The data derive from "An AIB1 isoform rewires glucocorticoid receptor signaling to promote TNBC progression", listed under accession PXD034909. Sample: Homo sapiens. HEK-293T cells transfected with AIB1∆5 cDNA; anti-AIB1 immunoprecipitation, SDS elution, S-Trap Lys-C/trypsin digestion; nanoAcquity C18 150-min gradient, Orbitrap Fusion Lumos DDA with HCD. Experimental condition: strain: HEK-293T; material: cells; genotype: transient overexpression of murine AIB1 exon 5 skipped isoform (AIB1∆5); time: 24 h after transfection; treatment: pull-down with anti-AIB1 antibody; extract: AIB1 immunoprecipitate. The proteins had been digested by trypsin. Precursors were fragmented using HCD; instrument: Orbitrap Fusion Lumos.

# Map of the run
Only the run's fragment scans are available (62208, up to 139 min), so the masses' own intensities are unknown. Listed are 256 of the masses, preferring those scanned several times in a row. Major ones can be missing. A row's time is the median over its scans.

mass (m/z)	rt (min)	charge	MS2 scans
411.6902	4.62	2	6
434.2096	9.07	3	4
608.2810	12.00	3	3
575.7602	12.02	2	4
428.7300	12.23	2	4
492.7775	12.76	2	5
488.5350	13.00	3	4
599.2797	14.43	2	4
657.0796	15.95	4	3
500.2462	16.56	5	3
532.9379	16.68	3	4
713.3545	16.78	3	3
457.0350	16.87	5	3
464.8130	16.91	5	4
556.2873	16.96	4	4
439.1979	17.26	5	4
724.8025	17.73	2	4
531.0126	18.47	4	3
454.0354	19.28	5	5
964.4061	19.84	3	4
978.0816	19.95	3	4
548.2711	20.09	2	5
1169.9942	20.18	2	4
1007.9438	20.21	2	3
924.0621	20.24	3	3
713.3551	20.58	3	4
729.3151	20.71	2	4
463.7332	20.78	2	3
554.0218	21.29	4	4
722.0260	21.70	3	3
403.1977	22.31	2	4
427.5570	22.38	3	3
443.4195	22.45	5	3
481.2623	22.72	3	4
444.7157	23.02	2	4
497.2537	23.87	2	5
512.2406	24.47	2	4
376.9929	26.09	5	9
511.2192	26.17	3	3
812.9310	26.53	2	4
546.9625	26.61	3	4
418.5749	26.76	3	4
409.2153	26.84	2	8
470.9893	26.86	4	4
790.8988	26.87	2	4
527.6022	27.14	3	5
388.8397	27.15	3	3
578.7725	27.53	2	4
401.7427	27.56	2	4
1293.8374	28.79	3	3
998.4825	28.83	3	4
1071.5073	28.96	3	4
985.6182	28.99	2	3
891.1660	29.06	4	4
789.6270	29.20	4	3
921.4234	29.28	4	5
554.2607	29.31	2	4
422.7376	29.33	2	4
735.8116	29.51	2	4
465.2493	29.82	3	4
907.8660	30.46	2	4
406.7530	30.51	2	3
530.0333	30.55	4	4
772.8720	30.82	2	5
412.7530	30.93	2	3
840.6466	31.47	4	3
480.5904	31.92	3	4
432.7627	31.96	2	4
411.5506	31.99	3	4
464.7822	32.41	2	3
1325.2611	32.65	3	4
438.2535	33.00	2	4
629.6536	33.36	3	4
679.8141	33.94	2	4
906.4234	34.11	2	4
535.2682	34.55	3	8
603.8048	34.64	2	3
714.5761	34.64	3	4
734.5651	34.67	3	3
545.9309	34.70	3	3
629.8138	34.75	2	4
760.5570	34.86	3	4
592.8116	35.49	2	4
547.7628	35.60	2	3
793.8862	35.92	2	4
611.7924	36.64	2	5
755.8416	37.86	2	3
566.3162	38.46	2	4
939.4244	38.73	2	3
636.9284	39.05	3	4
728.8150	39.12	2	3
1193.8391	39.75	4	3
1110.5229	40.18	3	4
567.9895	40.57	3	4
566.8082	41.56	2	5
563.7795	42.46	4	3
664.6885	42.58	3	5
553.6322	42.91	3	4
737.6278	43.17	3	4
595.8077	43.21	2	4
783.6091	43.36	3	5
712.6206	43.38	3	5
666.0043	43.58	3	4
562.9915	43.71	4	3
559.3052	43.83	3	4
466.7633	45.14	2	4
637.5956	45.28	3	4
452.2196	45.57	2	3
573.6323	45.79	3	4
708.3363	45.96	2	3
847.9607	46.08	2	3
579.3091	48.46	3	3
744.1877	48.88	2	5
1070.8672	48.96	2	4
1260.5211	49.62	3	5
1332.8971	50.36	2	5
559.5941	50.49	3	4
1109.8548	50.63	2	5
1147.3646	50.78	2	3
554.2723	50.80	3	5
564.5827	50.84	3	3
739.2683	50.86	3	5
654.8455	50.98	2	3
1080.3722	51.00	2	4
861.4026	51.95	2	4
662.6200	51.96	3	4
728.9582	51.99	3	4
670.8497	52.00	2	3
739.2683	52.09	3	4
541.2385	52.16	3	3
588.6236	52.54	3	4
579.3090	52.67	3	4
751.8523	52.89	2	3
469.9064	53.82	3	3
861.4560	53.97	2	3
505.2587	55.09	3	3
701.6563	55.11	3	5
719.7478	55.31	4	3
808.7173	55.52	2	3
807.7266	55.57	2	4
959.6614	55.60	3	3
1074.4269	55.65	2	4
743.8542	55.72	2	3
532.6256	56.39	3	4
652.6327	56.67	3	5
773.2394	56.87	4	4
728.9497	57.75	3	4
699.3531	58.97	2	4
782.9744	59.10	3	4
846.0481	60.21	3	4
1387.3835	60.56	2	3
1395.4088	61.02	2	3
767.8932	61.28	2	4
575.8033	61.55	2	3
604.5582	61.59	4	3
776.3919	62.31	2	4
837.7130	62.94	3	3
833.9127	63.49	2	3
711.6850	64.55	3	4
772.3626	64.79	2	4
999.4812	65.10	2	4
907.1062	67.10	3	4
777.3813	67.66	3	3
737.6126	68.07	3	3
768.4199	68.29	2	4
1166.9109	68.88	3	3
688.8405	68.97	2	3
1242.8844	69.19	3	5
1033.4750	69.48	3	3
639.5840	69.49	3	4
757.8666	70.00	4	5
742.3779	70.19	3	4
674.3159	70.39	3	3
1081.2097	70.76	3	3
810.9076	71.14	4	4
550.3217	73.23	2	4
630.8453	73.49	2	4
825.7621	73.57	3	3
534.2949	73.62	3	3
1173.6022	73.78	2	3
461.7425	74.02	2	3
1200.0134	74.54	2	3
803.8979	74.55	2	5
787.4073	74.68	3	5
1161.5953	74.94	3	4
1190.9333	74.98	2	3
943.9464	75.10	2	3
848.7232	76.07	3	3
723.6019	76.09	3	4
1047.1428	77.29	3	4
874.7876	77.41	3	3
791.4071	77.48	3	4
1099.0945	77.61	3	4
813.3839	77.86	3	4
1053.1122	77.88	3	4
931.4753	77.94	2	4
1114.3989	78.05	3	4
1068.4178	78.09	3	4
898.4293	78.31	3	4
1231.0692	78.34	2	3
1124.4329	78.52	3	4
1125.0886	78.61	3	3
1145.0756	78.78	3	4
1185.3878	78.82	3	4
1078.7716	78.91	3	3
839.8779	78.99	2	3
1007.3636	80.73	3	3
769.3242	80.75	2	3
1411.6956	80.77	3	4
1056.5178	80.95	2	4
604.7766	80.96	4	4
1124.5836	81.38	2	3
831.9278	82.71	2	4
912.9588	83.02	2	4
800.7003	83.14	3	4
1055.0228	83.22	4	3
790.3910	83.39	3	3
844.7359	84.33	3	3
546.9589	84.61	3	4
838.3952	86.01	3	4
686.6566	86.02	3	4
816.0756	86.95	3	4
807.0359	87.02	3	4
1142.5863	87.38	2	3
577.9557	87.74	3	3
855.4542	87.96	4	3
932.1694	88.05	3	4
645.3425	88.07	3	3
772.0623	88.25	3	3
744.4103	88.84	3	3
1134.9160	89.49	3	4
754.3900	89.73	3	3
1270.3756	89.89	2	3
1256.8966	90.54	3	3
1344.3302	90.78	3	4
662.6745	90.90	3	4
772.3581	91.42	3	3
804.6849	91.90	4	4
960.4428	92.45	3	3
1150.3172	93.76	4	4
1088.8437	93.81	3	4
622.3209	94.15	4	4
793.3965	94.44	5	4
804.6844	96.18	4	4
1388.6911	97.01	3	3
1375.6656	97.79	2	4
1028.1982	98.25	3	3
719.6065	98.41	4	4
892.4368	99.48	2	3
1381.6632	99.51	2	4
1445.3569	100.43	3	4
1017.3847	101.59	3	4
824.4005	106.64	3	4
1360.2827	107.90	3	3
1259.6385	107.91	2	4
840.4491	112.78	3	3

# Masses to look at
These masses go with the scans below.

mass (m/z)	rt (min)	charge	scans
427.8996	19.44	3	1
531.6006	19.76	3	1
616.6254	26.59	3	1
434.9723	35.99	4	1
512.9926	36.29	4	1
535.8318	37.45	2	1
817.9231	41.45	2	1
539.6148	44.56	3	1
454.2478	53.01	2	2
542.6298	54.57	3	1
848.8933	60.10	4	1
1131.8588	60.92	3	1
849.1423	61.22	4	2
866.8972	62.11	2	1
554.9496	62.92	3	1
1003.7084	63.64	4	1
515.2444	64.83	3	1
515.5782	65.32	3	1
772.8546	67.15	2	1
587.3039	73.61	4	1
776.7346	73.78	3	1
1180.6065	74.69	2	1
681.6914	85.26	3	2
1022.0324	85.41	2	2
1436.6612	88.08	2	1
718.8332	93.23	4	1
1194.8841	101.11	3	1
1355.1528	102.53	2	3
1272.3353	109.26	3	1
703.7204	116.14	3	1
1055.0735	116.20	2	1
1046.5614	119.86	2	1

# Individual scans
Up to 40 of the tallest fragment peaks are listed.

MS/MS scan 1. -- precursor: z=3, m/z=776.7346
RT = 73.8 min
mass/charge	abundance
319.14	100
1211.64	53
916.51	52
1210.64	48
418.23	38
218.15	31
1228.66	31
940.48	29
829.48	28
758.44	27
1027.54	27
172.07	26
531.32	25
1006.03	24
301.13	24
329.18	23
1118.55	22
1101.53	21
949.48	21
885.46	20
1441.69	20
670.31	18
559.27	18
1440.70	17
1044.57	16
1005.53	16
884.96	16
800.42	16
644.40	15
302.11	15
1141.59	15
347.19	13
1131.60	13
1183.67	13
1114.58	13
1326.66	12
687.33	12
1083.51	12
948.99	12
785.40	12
Proposed peptides:
1. NGFIQSLKDDPS[-18.0106]QSANLLAEAK (0.60)
2. NGFIQSLKD[-18.0106]DPSQSANLLAEAK (0.05)
3. NGFIQSLKDD[-18.0106]PSQSANLLAEAK (0.05)
Same sequence; the site is what is uncertain.
Interpreted peaks for the leading candidate: 218.15 y2, 347.19 y3, 418.23 y4, 531.32 y5, 644.40 y6, 758.44 y7, 829.48 y8, 916.51 y9, 1044.57 y10, 1210.64 y12, 1440.70 y14, 884.96 y17^2, 948.99 y18^2, 1005.53 y19^2, 172.07 b2, 319.14 b3, 1118.55 b10, 329.18 y3-18, 1027.54 y10-17, 940.48 y18-17^2, 301.13 b3-18, 302.11 b3-17, 1101.53 b10-17, 885.46 y17^2 isotope, 949.48 y18^2 isotope, 1006.03 y19^2 isotope, 1211.64 y12 isotope, 1441.69 y14 isotope

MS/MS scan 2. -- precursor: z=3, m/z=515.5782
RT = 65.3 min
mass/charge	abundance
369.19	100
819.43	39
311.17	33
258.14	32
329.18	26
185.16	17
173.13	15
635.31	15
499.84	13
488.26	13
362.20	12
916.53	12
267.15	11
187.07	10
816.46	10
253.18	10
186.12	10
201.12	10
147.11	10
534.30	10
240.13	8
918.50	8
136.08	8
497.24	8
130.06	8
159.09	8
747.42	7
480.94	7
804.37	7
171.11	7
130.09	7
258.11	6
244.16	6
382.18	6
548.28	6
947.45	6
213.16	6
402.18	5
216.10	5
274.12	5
Proposed peptides:
1. FFSLNDGQSWSQK via the M+1 peak (0.90)
Interpreted peaks: 147.11 y1, 362.20 y3, 548.28 y4, 635.31 y5, 382.18 b3, 130.09 y1-17, 258.14 y2-17, 267.15 a2, 159.09 immonium W

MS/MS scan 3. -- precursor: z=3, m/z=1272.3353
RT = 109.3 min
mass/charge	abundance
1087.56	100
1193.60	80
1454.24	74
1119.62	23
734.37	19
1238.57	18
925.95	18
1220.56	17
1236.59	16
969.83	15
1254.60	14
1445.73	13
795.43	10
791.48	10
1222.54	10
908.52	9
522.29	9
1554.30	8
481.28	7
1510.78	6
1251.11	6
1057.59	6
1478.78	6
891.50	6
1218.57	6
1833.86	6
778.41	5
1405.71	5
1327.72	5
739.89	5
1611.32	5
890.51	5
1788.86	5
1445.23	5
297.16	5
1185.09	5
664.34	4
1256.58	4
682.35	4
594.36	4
Proposed peptides:
1. LIAGPAANSLPPIVDPDPLIPC[+57.0215]DLMDGRDAFLTLAR (0.90)
Interpreted peaks: 791.48 y7, 1119.62 y10, 1478.78 y13, 739.89 y13^2, 925.95 y16^2, 1087.56 y19^2, 1193.60 y21^2, 1251.11 y22^2, 1405.71 y25^2, 1454.24 y26^2, 1510.78 y27^2, 1554.30 y28^2, 1611.32 y29^2, 594.36 b7, 795.43 b9, 908.52 b10, 1833.86 y16-17, 1185.09 y21-17^2, 1445.23 y26-18^2, 1445.73 y26-17^2, 778.41 b9-17, 890.51 b10-18, 891.50 b10-17, 297.16 internal AGPA, 522.29 internal PPIVD

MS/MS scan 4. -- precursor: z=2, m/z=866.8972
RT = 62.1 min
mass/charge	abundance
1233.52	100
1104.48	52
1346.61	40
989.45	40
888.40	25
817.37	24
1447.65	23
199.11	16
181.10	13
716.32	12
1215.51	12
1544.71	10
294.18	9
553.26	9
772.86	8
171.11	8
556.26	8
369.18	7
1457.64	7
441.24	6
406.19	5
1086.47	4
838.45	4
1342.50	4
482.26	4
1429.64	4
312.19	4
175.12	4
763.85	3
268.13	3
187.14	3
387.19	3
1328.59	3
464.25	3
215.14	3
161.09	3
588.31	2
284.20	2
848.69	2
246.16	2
Proposed peptides:
1. TSPLTEDTATYFC[+57.0215]AR (0.75)
Interpreted peaks: 175.12 y1, 246.16 y2, 406.19 y3, 553.26 y4, 716.32 y5, 817.37 y6, 888.40 y7, 989.45 y8, 1104.48 y9, 1233.52 y10, 1447.65 y12, 1544.71 y13, 772.86 y13^2, 1086.47 y9-18, 1215.51 y10-18, 1429.64 y12-18, 763.85 y13-18^2, 268.13 b3-18, 482.26 b5-18, 161.09 a2, 187.14 internal LT-28, 215.14 internal LT, 294.18 internal PLT-18, 312.19 internal PLT, 441.24 internal PLTE, 556.26 internal PLTED

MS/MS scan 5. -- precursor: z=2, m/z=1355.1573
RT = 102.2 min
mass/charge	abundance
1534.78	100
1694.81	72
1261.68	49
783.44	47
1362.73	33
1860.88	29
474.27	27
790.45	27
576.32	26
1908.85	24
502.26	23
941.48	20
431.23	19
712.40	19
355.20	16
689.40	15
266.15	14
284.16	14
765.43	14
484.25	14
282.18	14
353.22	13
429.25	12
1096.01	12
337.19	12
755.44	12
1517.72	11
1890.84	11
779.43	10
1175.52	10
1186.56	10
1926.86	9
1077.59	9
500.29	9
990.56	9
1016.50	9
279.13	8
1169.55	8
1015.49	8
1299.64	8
Proposed peptides: no confident match

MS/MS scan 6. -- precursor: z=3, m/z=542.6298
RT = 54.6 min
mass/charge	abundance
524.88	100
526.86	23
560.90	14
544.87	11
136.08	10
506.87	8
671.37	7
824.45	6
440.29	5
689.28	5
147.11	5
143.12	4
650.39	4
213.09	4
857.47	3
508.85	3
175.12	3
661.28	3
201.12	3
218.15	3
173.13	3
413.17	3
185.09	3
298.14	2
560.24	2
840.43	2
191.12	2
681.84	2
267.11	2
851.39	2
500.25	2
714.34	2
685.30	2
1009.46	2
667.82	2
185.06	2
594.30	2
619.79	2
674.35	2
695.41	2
Proposed peptides:
1. AVSLDSPVSVGSSPPVK (0.90)
Interpreted peaks: 147.11 y1, 440.29 y4, 671.37 y7, 857.47 y9, 840.43 y9-17, 143.12 a2
Likely also present: FPAEDEFPDLSAHNNHMAK, 4+, precursor 543.25. Ions: 218.15 y2, 560.24 b5, 689.28 b6, 714.34 y6, 851.39 y7, 1009.46 y9

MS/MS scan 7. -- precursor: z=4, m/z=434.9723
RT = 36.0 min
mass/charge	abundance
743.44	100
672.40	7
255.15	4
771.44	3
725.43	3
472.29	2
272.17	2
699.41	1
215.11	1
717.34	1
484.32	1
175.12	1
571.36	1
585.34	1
Proposed peptides:
1. GPHPPGGLLGHGPQEMR (0.60)
Interpreted peaks: 175.12 y1, 717.34 y6

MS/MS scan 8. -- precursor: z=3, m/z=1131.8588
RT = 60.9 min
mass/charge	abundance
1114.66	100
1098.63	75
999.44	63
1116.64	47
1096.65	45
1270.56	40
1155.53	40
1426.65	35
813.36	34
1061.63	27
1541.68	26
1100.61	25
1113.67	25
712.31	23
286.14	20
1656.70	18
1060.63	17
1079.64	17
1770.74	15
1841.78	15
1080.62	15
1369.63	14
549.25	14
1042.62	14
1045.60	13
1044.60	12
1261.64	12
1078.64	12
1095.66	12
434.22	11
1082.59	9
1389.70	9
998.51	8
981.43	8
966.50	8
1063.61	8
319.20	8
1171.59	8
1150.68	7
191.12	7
Proposed peptides:
1. AVDAETAEKAFKQYANDN[+0.9840]GVDGVWTYDDATK (0.85)
Interpreted peaks: 319.20 y3, 434.22 y4, 549.25 y5, 712.31 y6, 813.36 y7, 999.44 y8, 1155.53 y10, 1270.56 y11, 1369.63 y12, 1426.65 y13, 1541.68 y14, 1656.70 y15, 1770.74 y16, 1841.78 y17, 286.14 b3, 1261.64 b12, 1389.70 b13, 981.43 y8-18

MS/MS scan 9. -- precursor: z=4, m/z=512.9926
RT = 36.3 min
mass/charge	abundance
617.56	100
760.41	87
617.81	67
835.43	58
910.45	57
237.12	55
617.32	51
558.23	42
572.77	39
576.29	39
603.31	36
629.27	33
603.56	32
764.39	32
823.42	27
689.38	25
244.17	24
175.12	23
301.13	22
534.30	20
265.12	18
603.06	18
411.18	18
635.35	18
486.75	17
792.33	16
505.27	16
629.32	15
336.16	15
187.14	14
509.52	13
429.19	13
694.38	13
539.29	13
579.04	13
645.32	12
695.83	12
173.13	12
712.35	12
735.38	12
Proposed peptides:
1. HYQEAYLN[+0.9840]GHAETPVYR (0.95)
Interpreted peaks: 175.12 y1, 534.30 y4, 635.35 y5, 764.39 y6, 835.43 y7, 486.75 y8^2, 572.77 y10^2, 629.32 y11^2, 301.13 b2, 429.19 b3, 558.23 b4, 629.27 b5, 792.33 b6, 411.18 b3-18

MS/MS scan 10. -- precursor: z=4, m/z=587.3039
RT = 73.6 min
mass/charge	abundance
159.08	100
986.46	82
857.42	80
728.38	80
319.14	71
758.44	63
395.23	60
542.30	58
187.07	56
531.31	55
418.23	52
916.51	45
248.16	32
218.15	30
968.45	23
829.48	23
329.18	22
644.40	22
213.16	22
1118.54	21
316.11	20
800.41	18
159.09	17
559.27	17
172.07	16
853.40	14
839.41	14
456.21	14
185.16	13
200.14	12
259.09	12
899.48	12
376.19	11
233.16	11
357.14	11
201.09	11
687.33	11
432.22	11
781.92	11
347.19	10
Proposed peptides:
1. NGFIQSLKDDPSQSANLLAEAK (0.99)
Interpreted peaks: 218.15 y2, 347.19 y3, 418.23 y4, 531.31 y5, 644.40 y6, 758.44 y7, 829.48 y8, 916.51 y9, 172.07 b2, 319.14 b3, 432.22 b4, 1118.54 b10, 200.14 y2-18, 329.18 y3-18, 899.48 y9-17, 456.21 internal KDDP
Likely also present: DAEEWFFTK, 2+, precursor 586.77. Ions: 187.07 b2, 248.16 y2, 316.11 b3, 395.23 y3, 542.30 y4, 728.38 y5, 857.42 y6, 986.46 y7

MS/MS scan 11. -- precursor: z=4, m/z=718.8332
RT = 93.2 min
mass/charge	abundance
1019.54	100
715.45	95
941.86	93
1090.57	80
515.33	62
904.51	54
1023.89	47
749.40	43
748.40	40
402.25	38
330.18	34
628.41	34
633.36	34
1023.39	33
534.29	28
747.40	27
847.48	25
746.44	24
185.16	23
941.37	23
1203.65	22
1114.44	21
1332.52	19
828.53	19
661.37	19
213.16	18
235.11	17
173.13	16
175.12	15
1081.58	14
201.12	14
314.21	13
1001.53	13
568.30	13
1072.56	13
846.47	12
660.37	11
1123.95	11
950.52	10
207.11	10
Proposed peptides:
1. C[+57.0215]C[+57.0215]TKPESERMPC[+57.0215]TEDYLSLILNR (0.90)
Interpreted peaks: 175.12 y1, 402.25 y3, 515.33 y4, 628.41 y5, 715.45 y6, 828.53 y7, 941.37 b15^2, 1114.44 b18-17^2, 314.21 internal LSL

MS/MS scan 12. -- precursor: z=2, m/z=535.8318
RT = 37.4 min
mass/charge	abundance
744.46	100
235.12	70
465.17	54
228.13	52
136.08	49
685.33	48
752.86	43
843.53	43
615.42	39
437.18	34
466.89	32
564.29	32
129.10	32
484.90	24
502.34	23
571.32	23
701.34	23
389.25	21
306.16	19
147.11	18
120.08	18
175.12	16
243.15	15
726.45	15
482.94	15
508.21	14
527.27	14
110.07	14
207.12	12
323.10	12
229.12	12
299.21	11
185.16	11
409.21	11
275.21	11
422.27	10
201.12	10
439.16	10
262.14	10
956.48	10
Proposed peptides:
1. GGLVEIINKK (0.99)
Interpreted peaks: 147.11 y1, 275.21 y2, 389.25 y3, 502.34 y4, 615.42 y5, 744.46 y6, 843.53 y7, 422.27 y7^2, 228.13 b3, 129.10 y1-18, 726.45 y6-18

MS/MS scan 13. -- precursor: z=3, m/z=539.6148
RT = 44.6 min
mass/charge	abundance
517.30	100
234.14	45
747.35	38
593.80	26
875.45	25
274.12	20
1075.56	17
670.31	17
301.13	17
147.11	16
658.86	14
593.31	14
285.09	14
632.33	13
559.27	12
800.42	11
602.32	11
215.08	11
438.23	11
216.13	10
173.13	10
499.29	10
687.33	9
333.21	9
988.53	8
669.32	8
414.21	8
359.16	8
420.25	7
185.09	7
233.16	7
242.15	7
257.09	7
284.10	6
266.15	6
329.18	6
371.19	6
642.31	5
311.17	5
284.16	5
Proposed peptides: unassigned

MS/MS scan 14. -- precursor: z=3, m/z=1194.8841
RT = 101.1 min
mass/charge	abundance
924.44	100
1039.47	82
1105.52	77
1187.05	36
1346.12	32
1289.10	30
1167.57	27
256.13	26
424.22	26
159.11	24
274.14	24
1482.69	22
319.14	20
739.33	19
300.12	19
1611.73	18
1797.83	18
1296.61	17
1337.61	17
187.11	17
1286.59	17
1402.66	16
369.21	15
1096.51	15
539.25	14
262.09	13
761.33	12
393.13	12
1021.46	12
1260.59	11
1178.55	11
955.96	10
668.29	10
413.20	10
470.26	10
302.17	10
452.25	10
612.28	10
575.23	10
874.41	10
Proposed peptides:
1. SVSLTC[+57.0215]MINGFYPSDISVEWEKN[+0.9840]GKAEDNYK (0.98)
Interpreted peaks: 424.22 y3, 539.25 y4, 668.29 y5, 739.33 y6, 924.44 y8, 1039.47 y9, 1167.57 y10, 1296.61 y11, 1482.69 y12, 1611.73 y13, 1797.83 y15, 955.96 y16^2, 1105.52 y19^2, 1187.05 y20^2, 1260.59 y21^2, 1289.10 y22^2, 1346.12 y23^2, 1402.66 y24^2, 187.11 b2, 274.14 b3, 1021.46 y9-18, 1096.51 y19-18^2, 1178.55 y20-17^2, 1337.61 y23-17^2, 256.13 b3-18, 369.21 b4-18, 470.26 b5-18, 761.33 b7-18, 874.41 b8-18, 159.11 a2, 262.09 internal TC[+57.0215], 300.12 internal PSD, 302.17 internal SLT, 319.14 internal NGF, 393.13 internal TC[+57.0215]M, 413.20 internal PSDI

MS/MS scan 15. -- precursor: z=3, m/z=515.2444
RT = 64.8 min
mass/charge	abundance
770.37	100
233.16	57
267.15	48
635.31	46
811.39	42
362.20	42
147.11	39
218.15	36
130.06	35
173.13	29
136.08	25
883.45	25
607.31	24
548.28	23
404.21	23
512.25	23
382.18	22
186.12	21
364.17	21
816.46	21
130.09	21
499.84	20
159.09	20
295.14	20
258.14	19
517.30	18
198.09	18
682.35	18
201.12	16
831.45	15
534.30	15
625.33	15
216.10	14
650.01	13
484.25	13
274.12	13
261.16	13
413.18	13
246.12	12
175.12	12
Proposed peptides:
1. FFSLNDGQSWSQK (0.99)
Interpreted peaks: 147.11 y1, 362.20 y3, 548.28 y4, 635.31 y5, 295.14 b2, 382.18 b3, 130.09 y1-17, 258.14 y2-17, 364.17 b3-18, 267.15 a2, 159.09 immonium W

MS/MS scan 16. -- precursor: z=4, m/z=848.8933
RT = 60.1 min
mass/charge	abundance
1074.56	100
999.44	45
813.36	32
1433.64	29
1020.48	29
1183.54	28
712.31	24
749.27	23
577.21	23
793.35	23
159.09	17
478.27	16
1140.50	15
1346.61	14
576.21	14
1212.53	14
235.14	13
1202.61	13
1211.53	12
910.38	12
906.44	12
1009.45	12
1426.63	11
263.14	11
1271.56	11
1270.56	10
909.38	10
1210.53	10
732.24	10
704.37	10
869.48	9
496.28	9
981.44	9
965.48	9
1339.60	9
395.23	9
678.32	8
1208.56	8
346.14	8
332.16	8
Compared with scan 8, this peptide measures about 1.01 Da lighter. Shared peaks include that scan's y6, y7, y8 and y11.
Proposed peptides:
1. AVDAETAEKAFKQYANDNGVDGVWTYDDATK (0.60)
Interpreted peaks: 712.31 y6, 813.36 y7, 999.44 y8, 1270.56 y11, 981.44 y8-18, 159.09 immonium W, 1271.56 y11 isotope

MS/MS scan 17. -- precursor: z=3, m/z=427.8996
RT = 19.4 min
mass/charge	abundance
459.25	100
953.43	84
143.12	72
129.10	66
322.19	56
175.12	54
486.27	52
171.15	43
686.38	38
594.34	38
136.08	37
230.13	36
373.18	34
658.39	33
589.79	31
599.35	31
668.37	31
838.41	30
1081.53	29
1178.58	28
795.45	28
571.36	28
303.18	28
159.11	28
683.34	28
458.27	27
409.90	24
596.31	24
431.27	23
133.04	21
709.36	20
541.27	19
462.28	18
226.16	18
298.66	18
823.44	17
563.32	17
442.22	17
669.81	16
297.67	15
Proposed peptides:
1. SRELLSHHFR (0.99)
Interpreted peaks: 175.12 y1, 322.19 y2, 459.25 y3, 230.13 y3^2, 596.31 y4, 298.66 y4^2, 683.34 y5, 373.18 b3, 486.27 b4, 599.35 b5, 686.38 b6, 823.44 b7, 442.22 y3-17, 668.37 b6-18, 458.27 a4, 571.36 a5, 658.39 a6, 795.45 a7
Likely also present: AVVVC[+57.0215]PKDEDYKQR, 4+, precursor 427.47. Ions: 303.18 y2, 431.27 y3, 594.34 y4, 709.36 y5, 838.41 y6, 953.43 y7, 1081.53 y8, 1178.58 y9

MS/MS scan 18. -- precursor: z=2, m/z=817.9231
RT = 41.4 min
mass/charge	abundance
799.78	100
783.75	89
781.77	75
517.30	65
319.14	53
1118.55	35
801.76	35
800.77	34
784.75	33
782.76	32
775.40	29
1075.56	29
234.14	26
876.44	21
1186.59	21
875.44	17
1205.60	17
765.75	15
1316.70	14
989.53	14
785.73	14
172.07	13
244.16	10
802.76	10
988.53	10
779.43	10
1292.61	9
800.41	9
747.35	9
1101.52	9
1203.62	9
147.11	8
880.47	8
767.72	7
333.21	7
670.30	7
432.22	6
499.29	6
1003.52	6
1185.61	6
Proposed peptides:
1. NGFIQSLKDDPSVSK (0.99)
Interpreted peaks: 147.11 y1, 234.14 y2, 333.21 y3, 517.30 y5, 747.35 y7, 875.44 y8, 988.53 y9, 1075.56 y10, 1203.62 y11, 1316.70 y12, 172.07 b2, 319.14 b3, 432.22 b4, 1003.52 b9, 1118.55 b10, 499.29 y5-18, 1185.61 y11-18, 1186.59 y11-17, 1101.52 b10-17

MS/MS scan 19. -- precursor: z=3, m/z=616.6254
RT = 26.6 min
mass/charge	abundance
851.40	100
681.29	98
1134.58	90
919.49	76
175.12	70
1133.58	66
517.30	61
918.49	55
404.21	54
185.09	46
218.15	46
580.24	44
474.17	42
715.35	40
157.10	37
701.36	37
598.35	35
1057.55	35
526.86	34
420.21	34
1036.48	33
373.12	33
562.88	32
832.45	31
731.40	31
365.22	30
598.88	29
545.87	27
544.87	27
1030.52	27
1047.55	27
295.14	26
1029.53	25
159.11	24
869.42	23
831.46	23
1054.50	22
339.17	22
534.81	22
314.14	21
Proposed peptides:
1. KLPC[+57.0215]DTPGQGLTC[+57.0215]SGEK (0.99)
Interpreted peaks: 420.21 y4, 580.24 y5, 681.29 y6, 851.40 y8, 1036.48 y10, 715.35 b6, 869.42 b8, 1054.50 b10, 314.14 internal DTP, 373.12 internal PC[+57.0215]D, 474.17 internal PC[+57.0215]DT

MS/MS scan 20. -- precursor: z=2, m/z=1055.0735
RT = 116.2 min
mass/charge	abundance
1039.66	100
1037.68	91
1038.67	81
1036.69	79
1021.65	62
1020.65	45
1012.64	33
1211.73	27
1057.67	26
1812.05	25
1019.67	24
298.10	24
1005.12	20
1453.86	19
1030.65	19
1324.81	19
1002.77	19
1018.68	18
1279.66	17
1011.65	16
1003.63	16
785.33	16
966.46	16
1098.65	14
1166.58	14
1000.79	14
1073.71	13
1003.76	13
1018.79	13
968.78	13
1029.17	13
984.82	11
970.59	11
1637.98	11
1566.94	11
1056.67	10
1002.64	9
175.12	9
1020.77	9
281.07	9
Proposed peptides:
1. C[+57.0215]HSSALELLQEVIIVLER (0.99)
Interpreted peaks: 175.12 y1, 970.59 y8, 1098.65 y9, 1211.73 y10, 1324.81 y11, 1453.86 y12, 1566.94 y13, 1637.98 y14, 1812.05 y16, 298.10 b2, 785.33 b7

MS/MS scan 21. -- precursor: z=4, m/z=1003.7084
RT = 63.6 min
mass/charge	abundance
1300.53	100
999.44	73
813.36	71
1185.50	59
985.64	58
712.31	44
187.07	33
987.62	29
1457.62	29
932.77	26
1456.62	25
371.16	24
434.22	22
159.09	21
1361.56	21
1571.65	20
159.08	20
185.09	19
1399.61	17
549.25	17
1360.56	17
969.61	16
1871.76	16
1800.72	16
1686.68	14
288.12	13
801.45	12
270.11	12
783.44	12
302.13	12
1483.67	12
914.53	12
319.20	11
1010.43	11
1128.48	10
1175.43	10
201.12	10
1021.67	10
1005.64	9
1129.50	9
Proposed peptides:
1. GETTTEAVDAATAEKVFKQYANDN[+0.9840]GVDGEWTYDDATK (0.70)
2. GETTTEAVDAATAEKVFKQYANDNGVDGEWTYDDATK via the M+1 peak (0.10)
Either deamidation, or the instrument picked a heavier isotope.
Interpreted peaks for the leading candidate: 319.20 y3, 434.22 y4, 549.25 y5, 712.31 y6, 813.36 y7, 999.44 y8, 1128.48 y9, 1185.50 y10, 1300.53 y11, 1399.61 y12, 1456.62 y13, 1571.65 y14, 1686.68 y15, 1800.72 y16, 1871.76 y17, 1483.67 y26^2, 187.07 b2, 288.12 b3, 270.11 b3-18, 371.16 b4-18, 1129.50 b12-18, 159.08 a2, 302.13 internal TEA, 159.09 immonium W, 1457.62 y13 isotope

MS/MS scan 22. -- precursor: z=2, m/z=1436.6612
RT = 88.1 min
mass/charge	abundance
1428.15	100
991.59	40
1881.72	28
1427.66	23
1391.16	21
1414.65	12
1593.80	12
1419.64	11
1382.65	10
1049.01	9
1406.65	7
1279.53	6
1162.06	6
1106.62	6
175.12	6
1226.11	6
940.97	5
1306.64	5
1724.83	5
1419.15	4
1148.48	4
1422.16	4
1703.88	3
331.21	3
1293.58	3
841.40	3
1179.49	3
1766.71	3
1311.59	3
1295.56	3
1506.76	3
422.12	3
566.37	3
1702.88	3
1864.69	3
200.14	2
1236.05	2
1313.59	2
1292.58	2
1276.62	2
Proposed peptides:
1. C[+57.0215]C[+57.0215]TKPESERMPC[+57.0215]TEDYLSLILNR (0.99)
Interpreted peaks: 175.12 y1, 991.59 y8, 1106.62 y9, 1593.80 y13, 1724.83 y14, 940.97 y15^2, 1049.01 y17^2, 1162.06 y19^2, 1226.11 y20^2, 1276.62 y21^2, 422.12 b3, 1148.48 b9, 1279.53 b10, 1766.71 b14, 1881.72 b15, 1179.49 b19^2, 1236.05 b20^2, 1292.58 b21^2, 1864.69 b15-17, 1427.66 p-18^2, 1428.15 p-17^2

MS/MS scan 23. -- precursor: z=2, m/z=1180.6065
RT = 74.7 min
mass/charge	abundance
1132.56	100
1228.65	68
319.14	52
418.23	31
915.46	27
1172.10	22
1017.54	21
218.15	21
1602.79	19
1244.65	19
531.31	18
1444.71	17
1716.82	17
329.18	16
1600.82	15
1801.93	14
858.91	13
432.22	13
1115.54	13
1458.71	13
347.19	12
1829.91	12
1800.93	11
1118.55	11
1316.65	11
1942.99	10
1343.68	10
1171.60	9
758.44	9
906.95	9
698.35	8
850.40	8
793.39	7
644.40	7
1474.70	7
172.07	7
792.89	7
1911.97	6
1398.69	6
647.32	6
Relative to scan 10, the neutral mass is about 14.01 Da heavier. The peaks in common include scan 10's b3, b4, y2, y3, y4, y5, y6 and y7. Moved by the same mass: that scan's b10 to 1132.56.
Proposed peptides:
1. NGFIQSLK[+14.0157]DDPSQSANLLAEAK (0.90)
Interpreted peaks: 218.15 y2, 347.19 y3, 418.23 y4, 531.31 y5, 644.40 y6, 758.44 y7, 1228.65 y12, 1343.68 y13, 1458.71 y14, 1600.82 y15, 1800.93 y17, 172.07 b2, 319.14 b3, 432.22 b4, 647.32 b6, 1017.54 b9, 1132.56 b10, 1316.65 b12, 1444.71 b13, 1602.79 b15, 1716.82 b16, 858.91 b16^2, 1829.91 b17, 915.46 b17^2, 1942.99 b18, 329.18 y3-18, 1911.97 y18-17, 1115.54 b10-17, 792.89 b15-18^2, 793.39 b15-17^2, 850.40 b16-17^2, 906.95 b17-17^2, 1171.60 p-18^2, 1172.10 p-17^2, 1801.93 y17 isotope

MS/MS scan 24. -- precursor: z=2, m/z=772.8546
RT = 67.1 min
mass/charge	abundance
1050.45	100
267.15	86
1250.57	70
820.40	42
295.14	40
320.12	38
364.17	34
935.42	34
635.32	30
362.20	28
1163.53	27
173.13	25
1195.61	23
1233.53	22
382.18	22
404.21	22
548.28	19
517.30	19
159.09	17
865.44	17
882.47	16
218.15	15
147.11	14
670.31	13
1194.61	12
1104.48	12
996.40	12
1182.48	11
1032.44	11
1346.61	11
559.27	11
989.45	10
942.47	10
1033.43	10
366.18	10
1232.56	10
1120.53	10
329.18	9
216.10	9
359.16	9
Relative to scan 15, this peptide measures about 0.98 Da heavier. Recurring here: scan 15's b2, b3, y1, y3, y4 and y5.
Proposed peptides:
1. FFSLN[+0.9840]DGQSWSQK (0.99)
Interpreted peaks: 147.11 y1, 362.20 y3, 548.28 y4, 635.32 y5, 820.40 y7, 935.42 y8, 1050.45 y9, 1163.53 y10, 1250.57 y11, 295.14 b2, 382.18 b3, 1032.44 y9-18, 1033.43 y9-17, 1232.56 y11-18, 1233.53 y11-17, 364.17 b3-18, 267.15 a2, 216.10 internal QS, 159.09 immonium W

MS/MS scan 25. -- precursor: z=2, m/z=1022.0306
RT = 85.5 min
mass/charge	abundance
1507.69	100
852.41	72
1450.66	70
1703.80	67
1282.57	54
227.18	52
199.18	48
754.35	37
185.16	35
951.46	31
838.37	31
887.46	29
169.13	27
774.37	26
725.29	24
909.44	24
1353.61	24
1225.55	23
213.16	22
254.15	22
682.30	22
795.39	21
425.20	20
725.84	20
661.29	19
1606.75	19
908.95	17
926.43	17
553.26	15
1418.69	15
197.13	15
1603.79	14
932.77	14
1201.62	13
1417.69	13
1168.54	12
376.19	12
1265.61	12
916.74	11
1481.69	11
Proposed peptides:
1. LILPVGPAGGNQMLEQYDK (0.99)
Interpreted peaks: 425.20 y3, 553.26 y4, 682.30 y5, 795.39 y6, 926.43 y7, 1168.54 y9, 1225.55 y10, 1282.57 y11, 1353.61 y12, 1450.66 y13, 725.84 y13^2, 1507.69 y14, 754.35 y14^2, 1606.75 y15, 1703.80 y16, 852.41 y16^2, 908.95 y17^2, 227.18 b2, 199.18 a2, 169.13 internal PV-28, 197.13 internal PV, 254.15 internal PVG, 909.44 y17^2 isotope
Likely also present: VLYDAEISQIHQSVTDTNVILSM[+15.9949]DNSR, 3+, precursor 1022.17. Ions: 213.16 b2, 376.19 y3, 725.29 y6, 838.37 y7, 951.46 y8, 1265.61 y11, 1481.69 y13

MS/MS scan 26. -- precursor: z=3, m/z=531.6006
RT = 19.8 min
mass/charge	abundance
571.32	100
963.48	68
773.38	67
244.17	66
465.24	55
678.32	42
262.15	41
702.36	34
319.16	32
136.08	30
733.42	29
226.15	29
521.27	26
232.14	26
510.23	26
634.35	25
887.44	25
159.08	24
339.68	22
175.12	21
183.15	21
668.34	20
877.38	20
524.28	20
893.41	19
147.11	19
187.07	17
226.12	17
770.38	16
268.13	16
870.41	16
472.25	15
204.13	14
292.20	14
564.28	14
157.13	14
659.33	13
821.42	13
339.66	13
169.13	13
Proposed peptides:
1. KEHDPVGQMVNNPK (0.99)
Interpreted peaks: 147.11 y1, 244.17 y2, 472.25 y4, 571.32 y5, 702.36 y6, 887.44 y8, 510.23 b4, 226.15 y2-18, 870.41 y8-17

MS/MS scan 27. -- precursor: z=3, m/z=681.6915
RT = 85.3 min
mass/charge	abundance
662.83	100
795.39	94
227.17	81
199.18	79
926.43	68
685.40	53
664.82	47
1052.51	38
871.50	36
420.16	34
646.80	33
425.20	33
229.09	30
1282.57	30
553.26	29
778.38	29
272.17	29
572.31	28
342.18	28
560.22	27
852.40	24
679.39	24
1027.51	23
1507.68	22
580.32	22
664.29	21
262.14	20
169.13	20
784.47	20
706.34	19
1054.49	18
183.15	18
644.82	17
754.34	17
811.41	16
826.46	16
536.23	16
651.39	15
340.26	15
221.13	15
The same neutral mass as scan 25, in a different charge state and at about the same time. The peaks in common include that scan's y3, y4, y6, y7, y11, y14, y14^2 and y16^2.
Proposed peptides:
1. LILPVGPAGGNQMLEQYDK (0.99)
Interpreted peaks: 262.14 y2, 425.20 y3, 553.26 y4, 795.39 y6, 926.43 y7, 1054.49 y8, 1282.57 y11, 1507.68 y14, 754.34 y14^2, 852.40 y16^2, 227.17 b2, 340.26 b3, 536.23 y4-17, 664.29 y5-18, 199.18 a2, 229.09 internal GGN

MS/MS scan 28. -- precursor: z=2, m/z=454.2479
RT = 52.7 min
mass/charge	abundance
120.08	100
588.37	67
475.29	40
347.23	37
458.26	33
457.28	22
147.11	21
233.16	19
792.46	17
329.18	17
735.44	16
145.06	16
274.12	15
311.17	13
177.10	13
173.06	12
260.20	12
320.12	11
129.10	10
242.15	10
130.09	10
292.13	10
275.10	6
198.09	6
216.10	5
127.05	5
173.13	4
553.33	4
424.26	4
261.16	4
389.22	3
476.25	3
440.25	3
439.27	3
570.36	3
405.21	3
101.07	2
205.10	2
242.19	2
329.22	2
Proposed peptides:
1. DGLYQALK (0.55)
2. DGLSLQFK (0.05)
More than one sequence is compatible with the scan.
Interpreted peaks for the leading candidate: 147.11 y1, 260.20 y2, 735.44 y6, 792.46 y7, 173.06 b2, 129.10 y1-18, 130.09 y1-17, 242.19 y2-18, 145.06 a2, 101.07 immonium Q

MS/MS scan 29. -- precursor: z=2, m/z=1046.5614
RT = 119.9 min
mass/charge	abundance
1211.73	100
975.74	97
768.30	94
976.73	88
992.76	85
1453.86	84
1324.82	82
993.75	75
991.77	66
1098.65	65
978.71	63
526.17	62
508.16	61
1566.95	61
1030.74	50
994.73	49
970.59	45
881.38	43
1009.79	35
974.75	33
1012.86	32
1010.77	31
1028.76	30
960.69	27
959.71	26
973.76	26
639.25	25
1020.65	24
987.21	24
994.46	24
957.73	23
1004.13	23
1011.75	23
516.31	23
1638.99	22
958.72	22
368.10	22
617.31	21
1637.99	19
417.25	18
Relative to scan 20, the neutral mass is about 17.02 Da lighter. Recurring here: scan 20's y8, y9, y10, y11, y12, y13 and y14. Moved by the same mass: scan 20's b7 to 768.30.
Proposed peptides:
1. C[+39.9949]HSSALELLQEVIIVLER (0.70)
Interpreted peaks: 417.25 y3, 516.31 y4, 970.59 y8, 1098.65 y9, 1211.73 y10, 1324.82 y11, 1453.86 y12, 1566.95 y13, 1637.99 y14, 368.10 b3, 526.17 b5, 639.25 b6, 768.30 b7, 881.38 b8, 994.46 b9, 508.16 b5-18, 1638.99 y14 isotope

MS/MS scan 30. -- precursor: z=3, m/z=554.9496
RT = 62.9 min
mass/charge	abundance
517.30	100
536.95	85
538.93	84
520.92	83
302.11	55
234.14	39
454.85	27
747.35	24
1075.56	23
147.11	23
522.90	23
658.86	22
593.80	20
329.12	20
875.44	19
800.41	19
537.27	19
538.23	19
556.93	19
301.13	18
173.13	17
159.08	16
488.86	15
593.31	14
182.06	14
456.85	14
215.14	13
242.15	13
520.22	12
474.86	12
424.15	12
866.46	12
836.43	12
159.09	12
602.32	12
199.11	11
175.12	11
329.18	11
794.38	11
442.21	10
Relative to scan 18, the neutral mass is about 28.00 Da heavier. Shared peaks include that scan's y1, y2, y5, y7, y8 and y10.
Proposed peptides:
1. [+27.9949]-NGFIQSLKDDPSVSK (0.55)
Interpreted peaks: 147.11 y1, 234.14 y2, 517.30 y5, 747.35 y7, 875.44 y8, 1075.56 y10, 602.32 y11^2, 658.86 y12^2, 593.31 y11-18^2, 593.80 y11-17^2, 182.06 b2-18, 329.12 b3-18, 442.21 b4-18, 329.18 internal IQS

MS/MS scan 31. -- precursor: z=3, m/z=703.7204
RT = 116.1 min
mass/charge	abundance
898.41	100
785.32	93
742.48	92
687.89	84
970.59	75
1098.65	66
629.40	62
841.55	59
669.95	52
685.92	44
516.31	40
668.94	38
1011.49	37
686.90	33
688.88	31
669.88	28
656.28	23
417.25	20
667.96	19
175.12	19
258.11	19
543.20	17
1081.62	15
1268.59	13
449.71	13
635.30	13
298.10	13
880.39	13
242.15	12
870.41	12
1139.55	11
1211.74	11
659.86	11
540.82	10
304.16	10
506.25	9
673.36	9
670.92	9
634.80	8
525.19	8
The same neutral mass as scan 20, at another charge and at about the same time. Shared peaks include that scan's b2, b7, y1, y8, y9 and y10.
Proposed peptides:
1. C[+57.0215]HSSALELLQEVIIVLER (0.99)
Interpreted peaks: 175.12 y1, 304.16 y2, 417.25 y3, 516.31 y4, 629.40 y5, 742.48 y6, 841.55 y7, 970.59 y8, 1098.65 y9, 1211.74 y10, 298.10 b2, 543.20 b5, 656.28 b6, 785.32 b7, 898.41 b8, 449.71 b8^2, 1011.49 b9, 506.25 b9^2, 1139.55 b10, 1268.59 b11, 634.80 b11^2, 1081.62 y9-17, 540.82 y9-18^2, 525.19 b5-18, 880.39 b8-18, 870.41 a8, 242.15 internal LQ, 258.11 internal QE, 635.30 b11^2 isotope

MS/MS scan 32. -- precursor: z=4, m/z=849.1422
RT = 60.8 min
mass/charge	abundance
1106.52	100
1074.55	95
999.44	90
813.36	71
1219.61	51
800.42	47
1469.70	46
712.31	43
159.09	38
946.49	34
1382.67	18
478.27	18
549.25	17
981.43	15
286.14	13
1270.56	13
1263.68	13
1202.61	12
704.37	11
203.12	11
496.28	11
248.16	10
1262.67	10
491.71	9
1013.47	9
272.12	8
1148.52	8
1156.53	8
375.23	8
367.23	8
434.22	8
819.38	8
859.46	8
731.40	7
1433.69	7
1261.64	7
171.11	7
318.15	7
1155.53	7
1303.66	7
Same neutral mass as scan 8, at another charge and at about the same time. Recurring here: that scan's b12, y4, y5, y6, y7, y8, y10 and y11.
Proposed peptides:
1. AVDAETAEKAFKQYANDN[+0.9840]GVDGVWTYDDATK (0.55)
2. AVDAETAEKAFKQYAN[+0.9840]DNGVDGVWTYDDATK (0.10)
3. AVDAETAEKAFKQYANDNGVDGVWTYDDATK via the M+1 peak (0.05)
Interpreted peaks for the leading candidate: 248.16 y2, 434.22 y4, 549.25 y5, 712.31 y6, 813.36 y7, 999.44 y8, 1155.53 y10, 1270.56 y11, 171.11 b2, 286.14 b3, 1261.64 b12, 1148.52 b22^2, 981.43 y8-18, 491.71 y8-17^2, 272.12 internal N[+0.9840]GV, 159.09 immonium W, 1156.53 y10 isotope

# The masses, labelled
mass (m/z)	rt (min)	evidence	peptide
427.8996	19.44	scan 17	SRELLSHHFR
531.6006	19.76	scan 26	KEHDPVGQMVNNPK
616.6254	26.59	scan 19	KLPC[+57.0215]DTPGQGLTC[+57.0215]SGEK
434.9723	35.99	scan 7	GPHPPGGLLGHGPQEMR (uncertain)
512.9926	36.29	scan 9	HYQEAYLN[+0.9840]GHAETPVYR
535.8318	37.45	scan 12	GGLVEIINKK
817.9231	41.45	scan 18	NGFIQSLKDDPSVSK
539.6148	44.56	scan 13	unlabelled
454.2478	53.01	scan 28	DGLYQALK (uncertain)
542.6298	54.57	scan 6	AVSLDSPVSVGSSPPVK
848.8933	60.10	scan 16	AVDAETAEKAFKQYANDNGVDGVWTYDDATK (uncertain)
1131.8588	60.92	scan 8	AVDAETAEKAFKQYANDN[+0.9840]GVDGVWTYDDATK
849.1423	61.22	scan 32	AVDAETAEKAFKQYANDN[+0.9840]GVDGVWTYDDATK (uncertain)
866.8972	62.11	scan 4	TSPLTEDTATYFC[+57.0215]AR (uncertain)
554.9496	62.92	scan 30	[+27.9949]-NGFIQSLKDDPSVSK (uncertain)
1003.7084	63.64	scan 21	GETTTEAVDAATAEKVFKQYANDN[+0.9840]GVDGEWTYDDATK (uncertain)
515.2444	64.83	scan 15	FFSLNDGQSWSQK
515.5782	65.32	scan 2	FFSLNDGQSWSQK via the M+1 peak
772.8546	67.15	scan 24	FFSLN[+0.9840]DGQSWSQK
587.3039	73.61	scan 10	NGFIQSLKDDPSQSANLLAEAK
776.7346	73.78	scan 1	NGFIQSLKDDPS[-18.0106]QSANLLAEAK (uncertain)
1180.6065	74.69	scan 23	NGFIQSLK[+14.0157]DDPSQSANLLAEAK
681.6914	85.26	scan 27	LILPVGPAGGNQMLEQYDK
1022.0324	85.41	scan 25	LILPVGPAGGNQMLEQYDK
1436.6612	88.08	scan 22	C[+57.0215]C[+57.0215]TKPESERMPC[+57.0215]TEDYLSLILNR
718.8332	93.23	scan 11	C[+57.0215]C[+57.0215]TKPESERMPC[+57.0215]TEDYLSLILNR
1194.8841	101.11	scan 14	SVSLTC[+57.0215]MINGFYPSDISVEWEKN[+0.9840]GKAEDNYK
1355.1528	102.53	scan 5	unlabelled
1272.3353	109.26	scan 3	LIAGPAANSLPPIVDPDPLIPC[+57.0215]DLMDGRDAFLTLAR
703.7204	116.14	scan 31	C[+57.0215]HSSALELLQEVIIVLER
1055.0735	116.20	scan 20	C[+57.0215]HSSALELLQEVIIVLER
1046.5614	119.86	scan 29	C[+39.9949]HSSALELLQEVIIVLER (uncertain)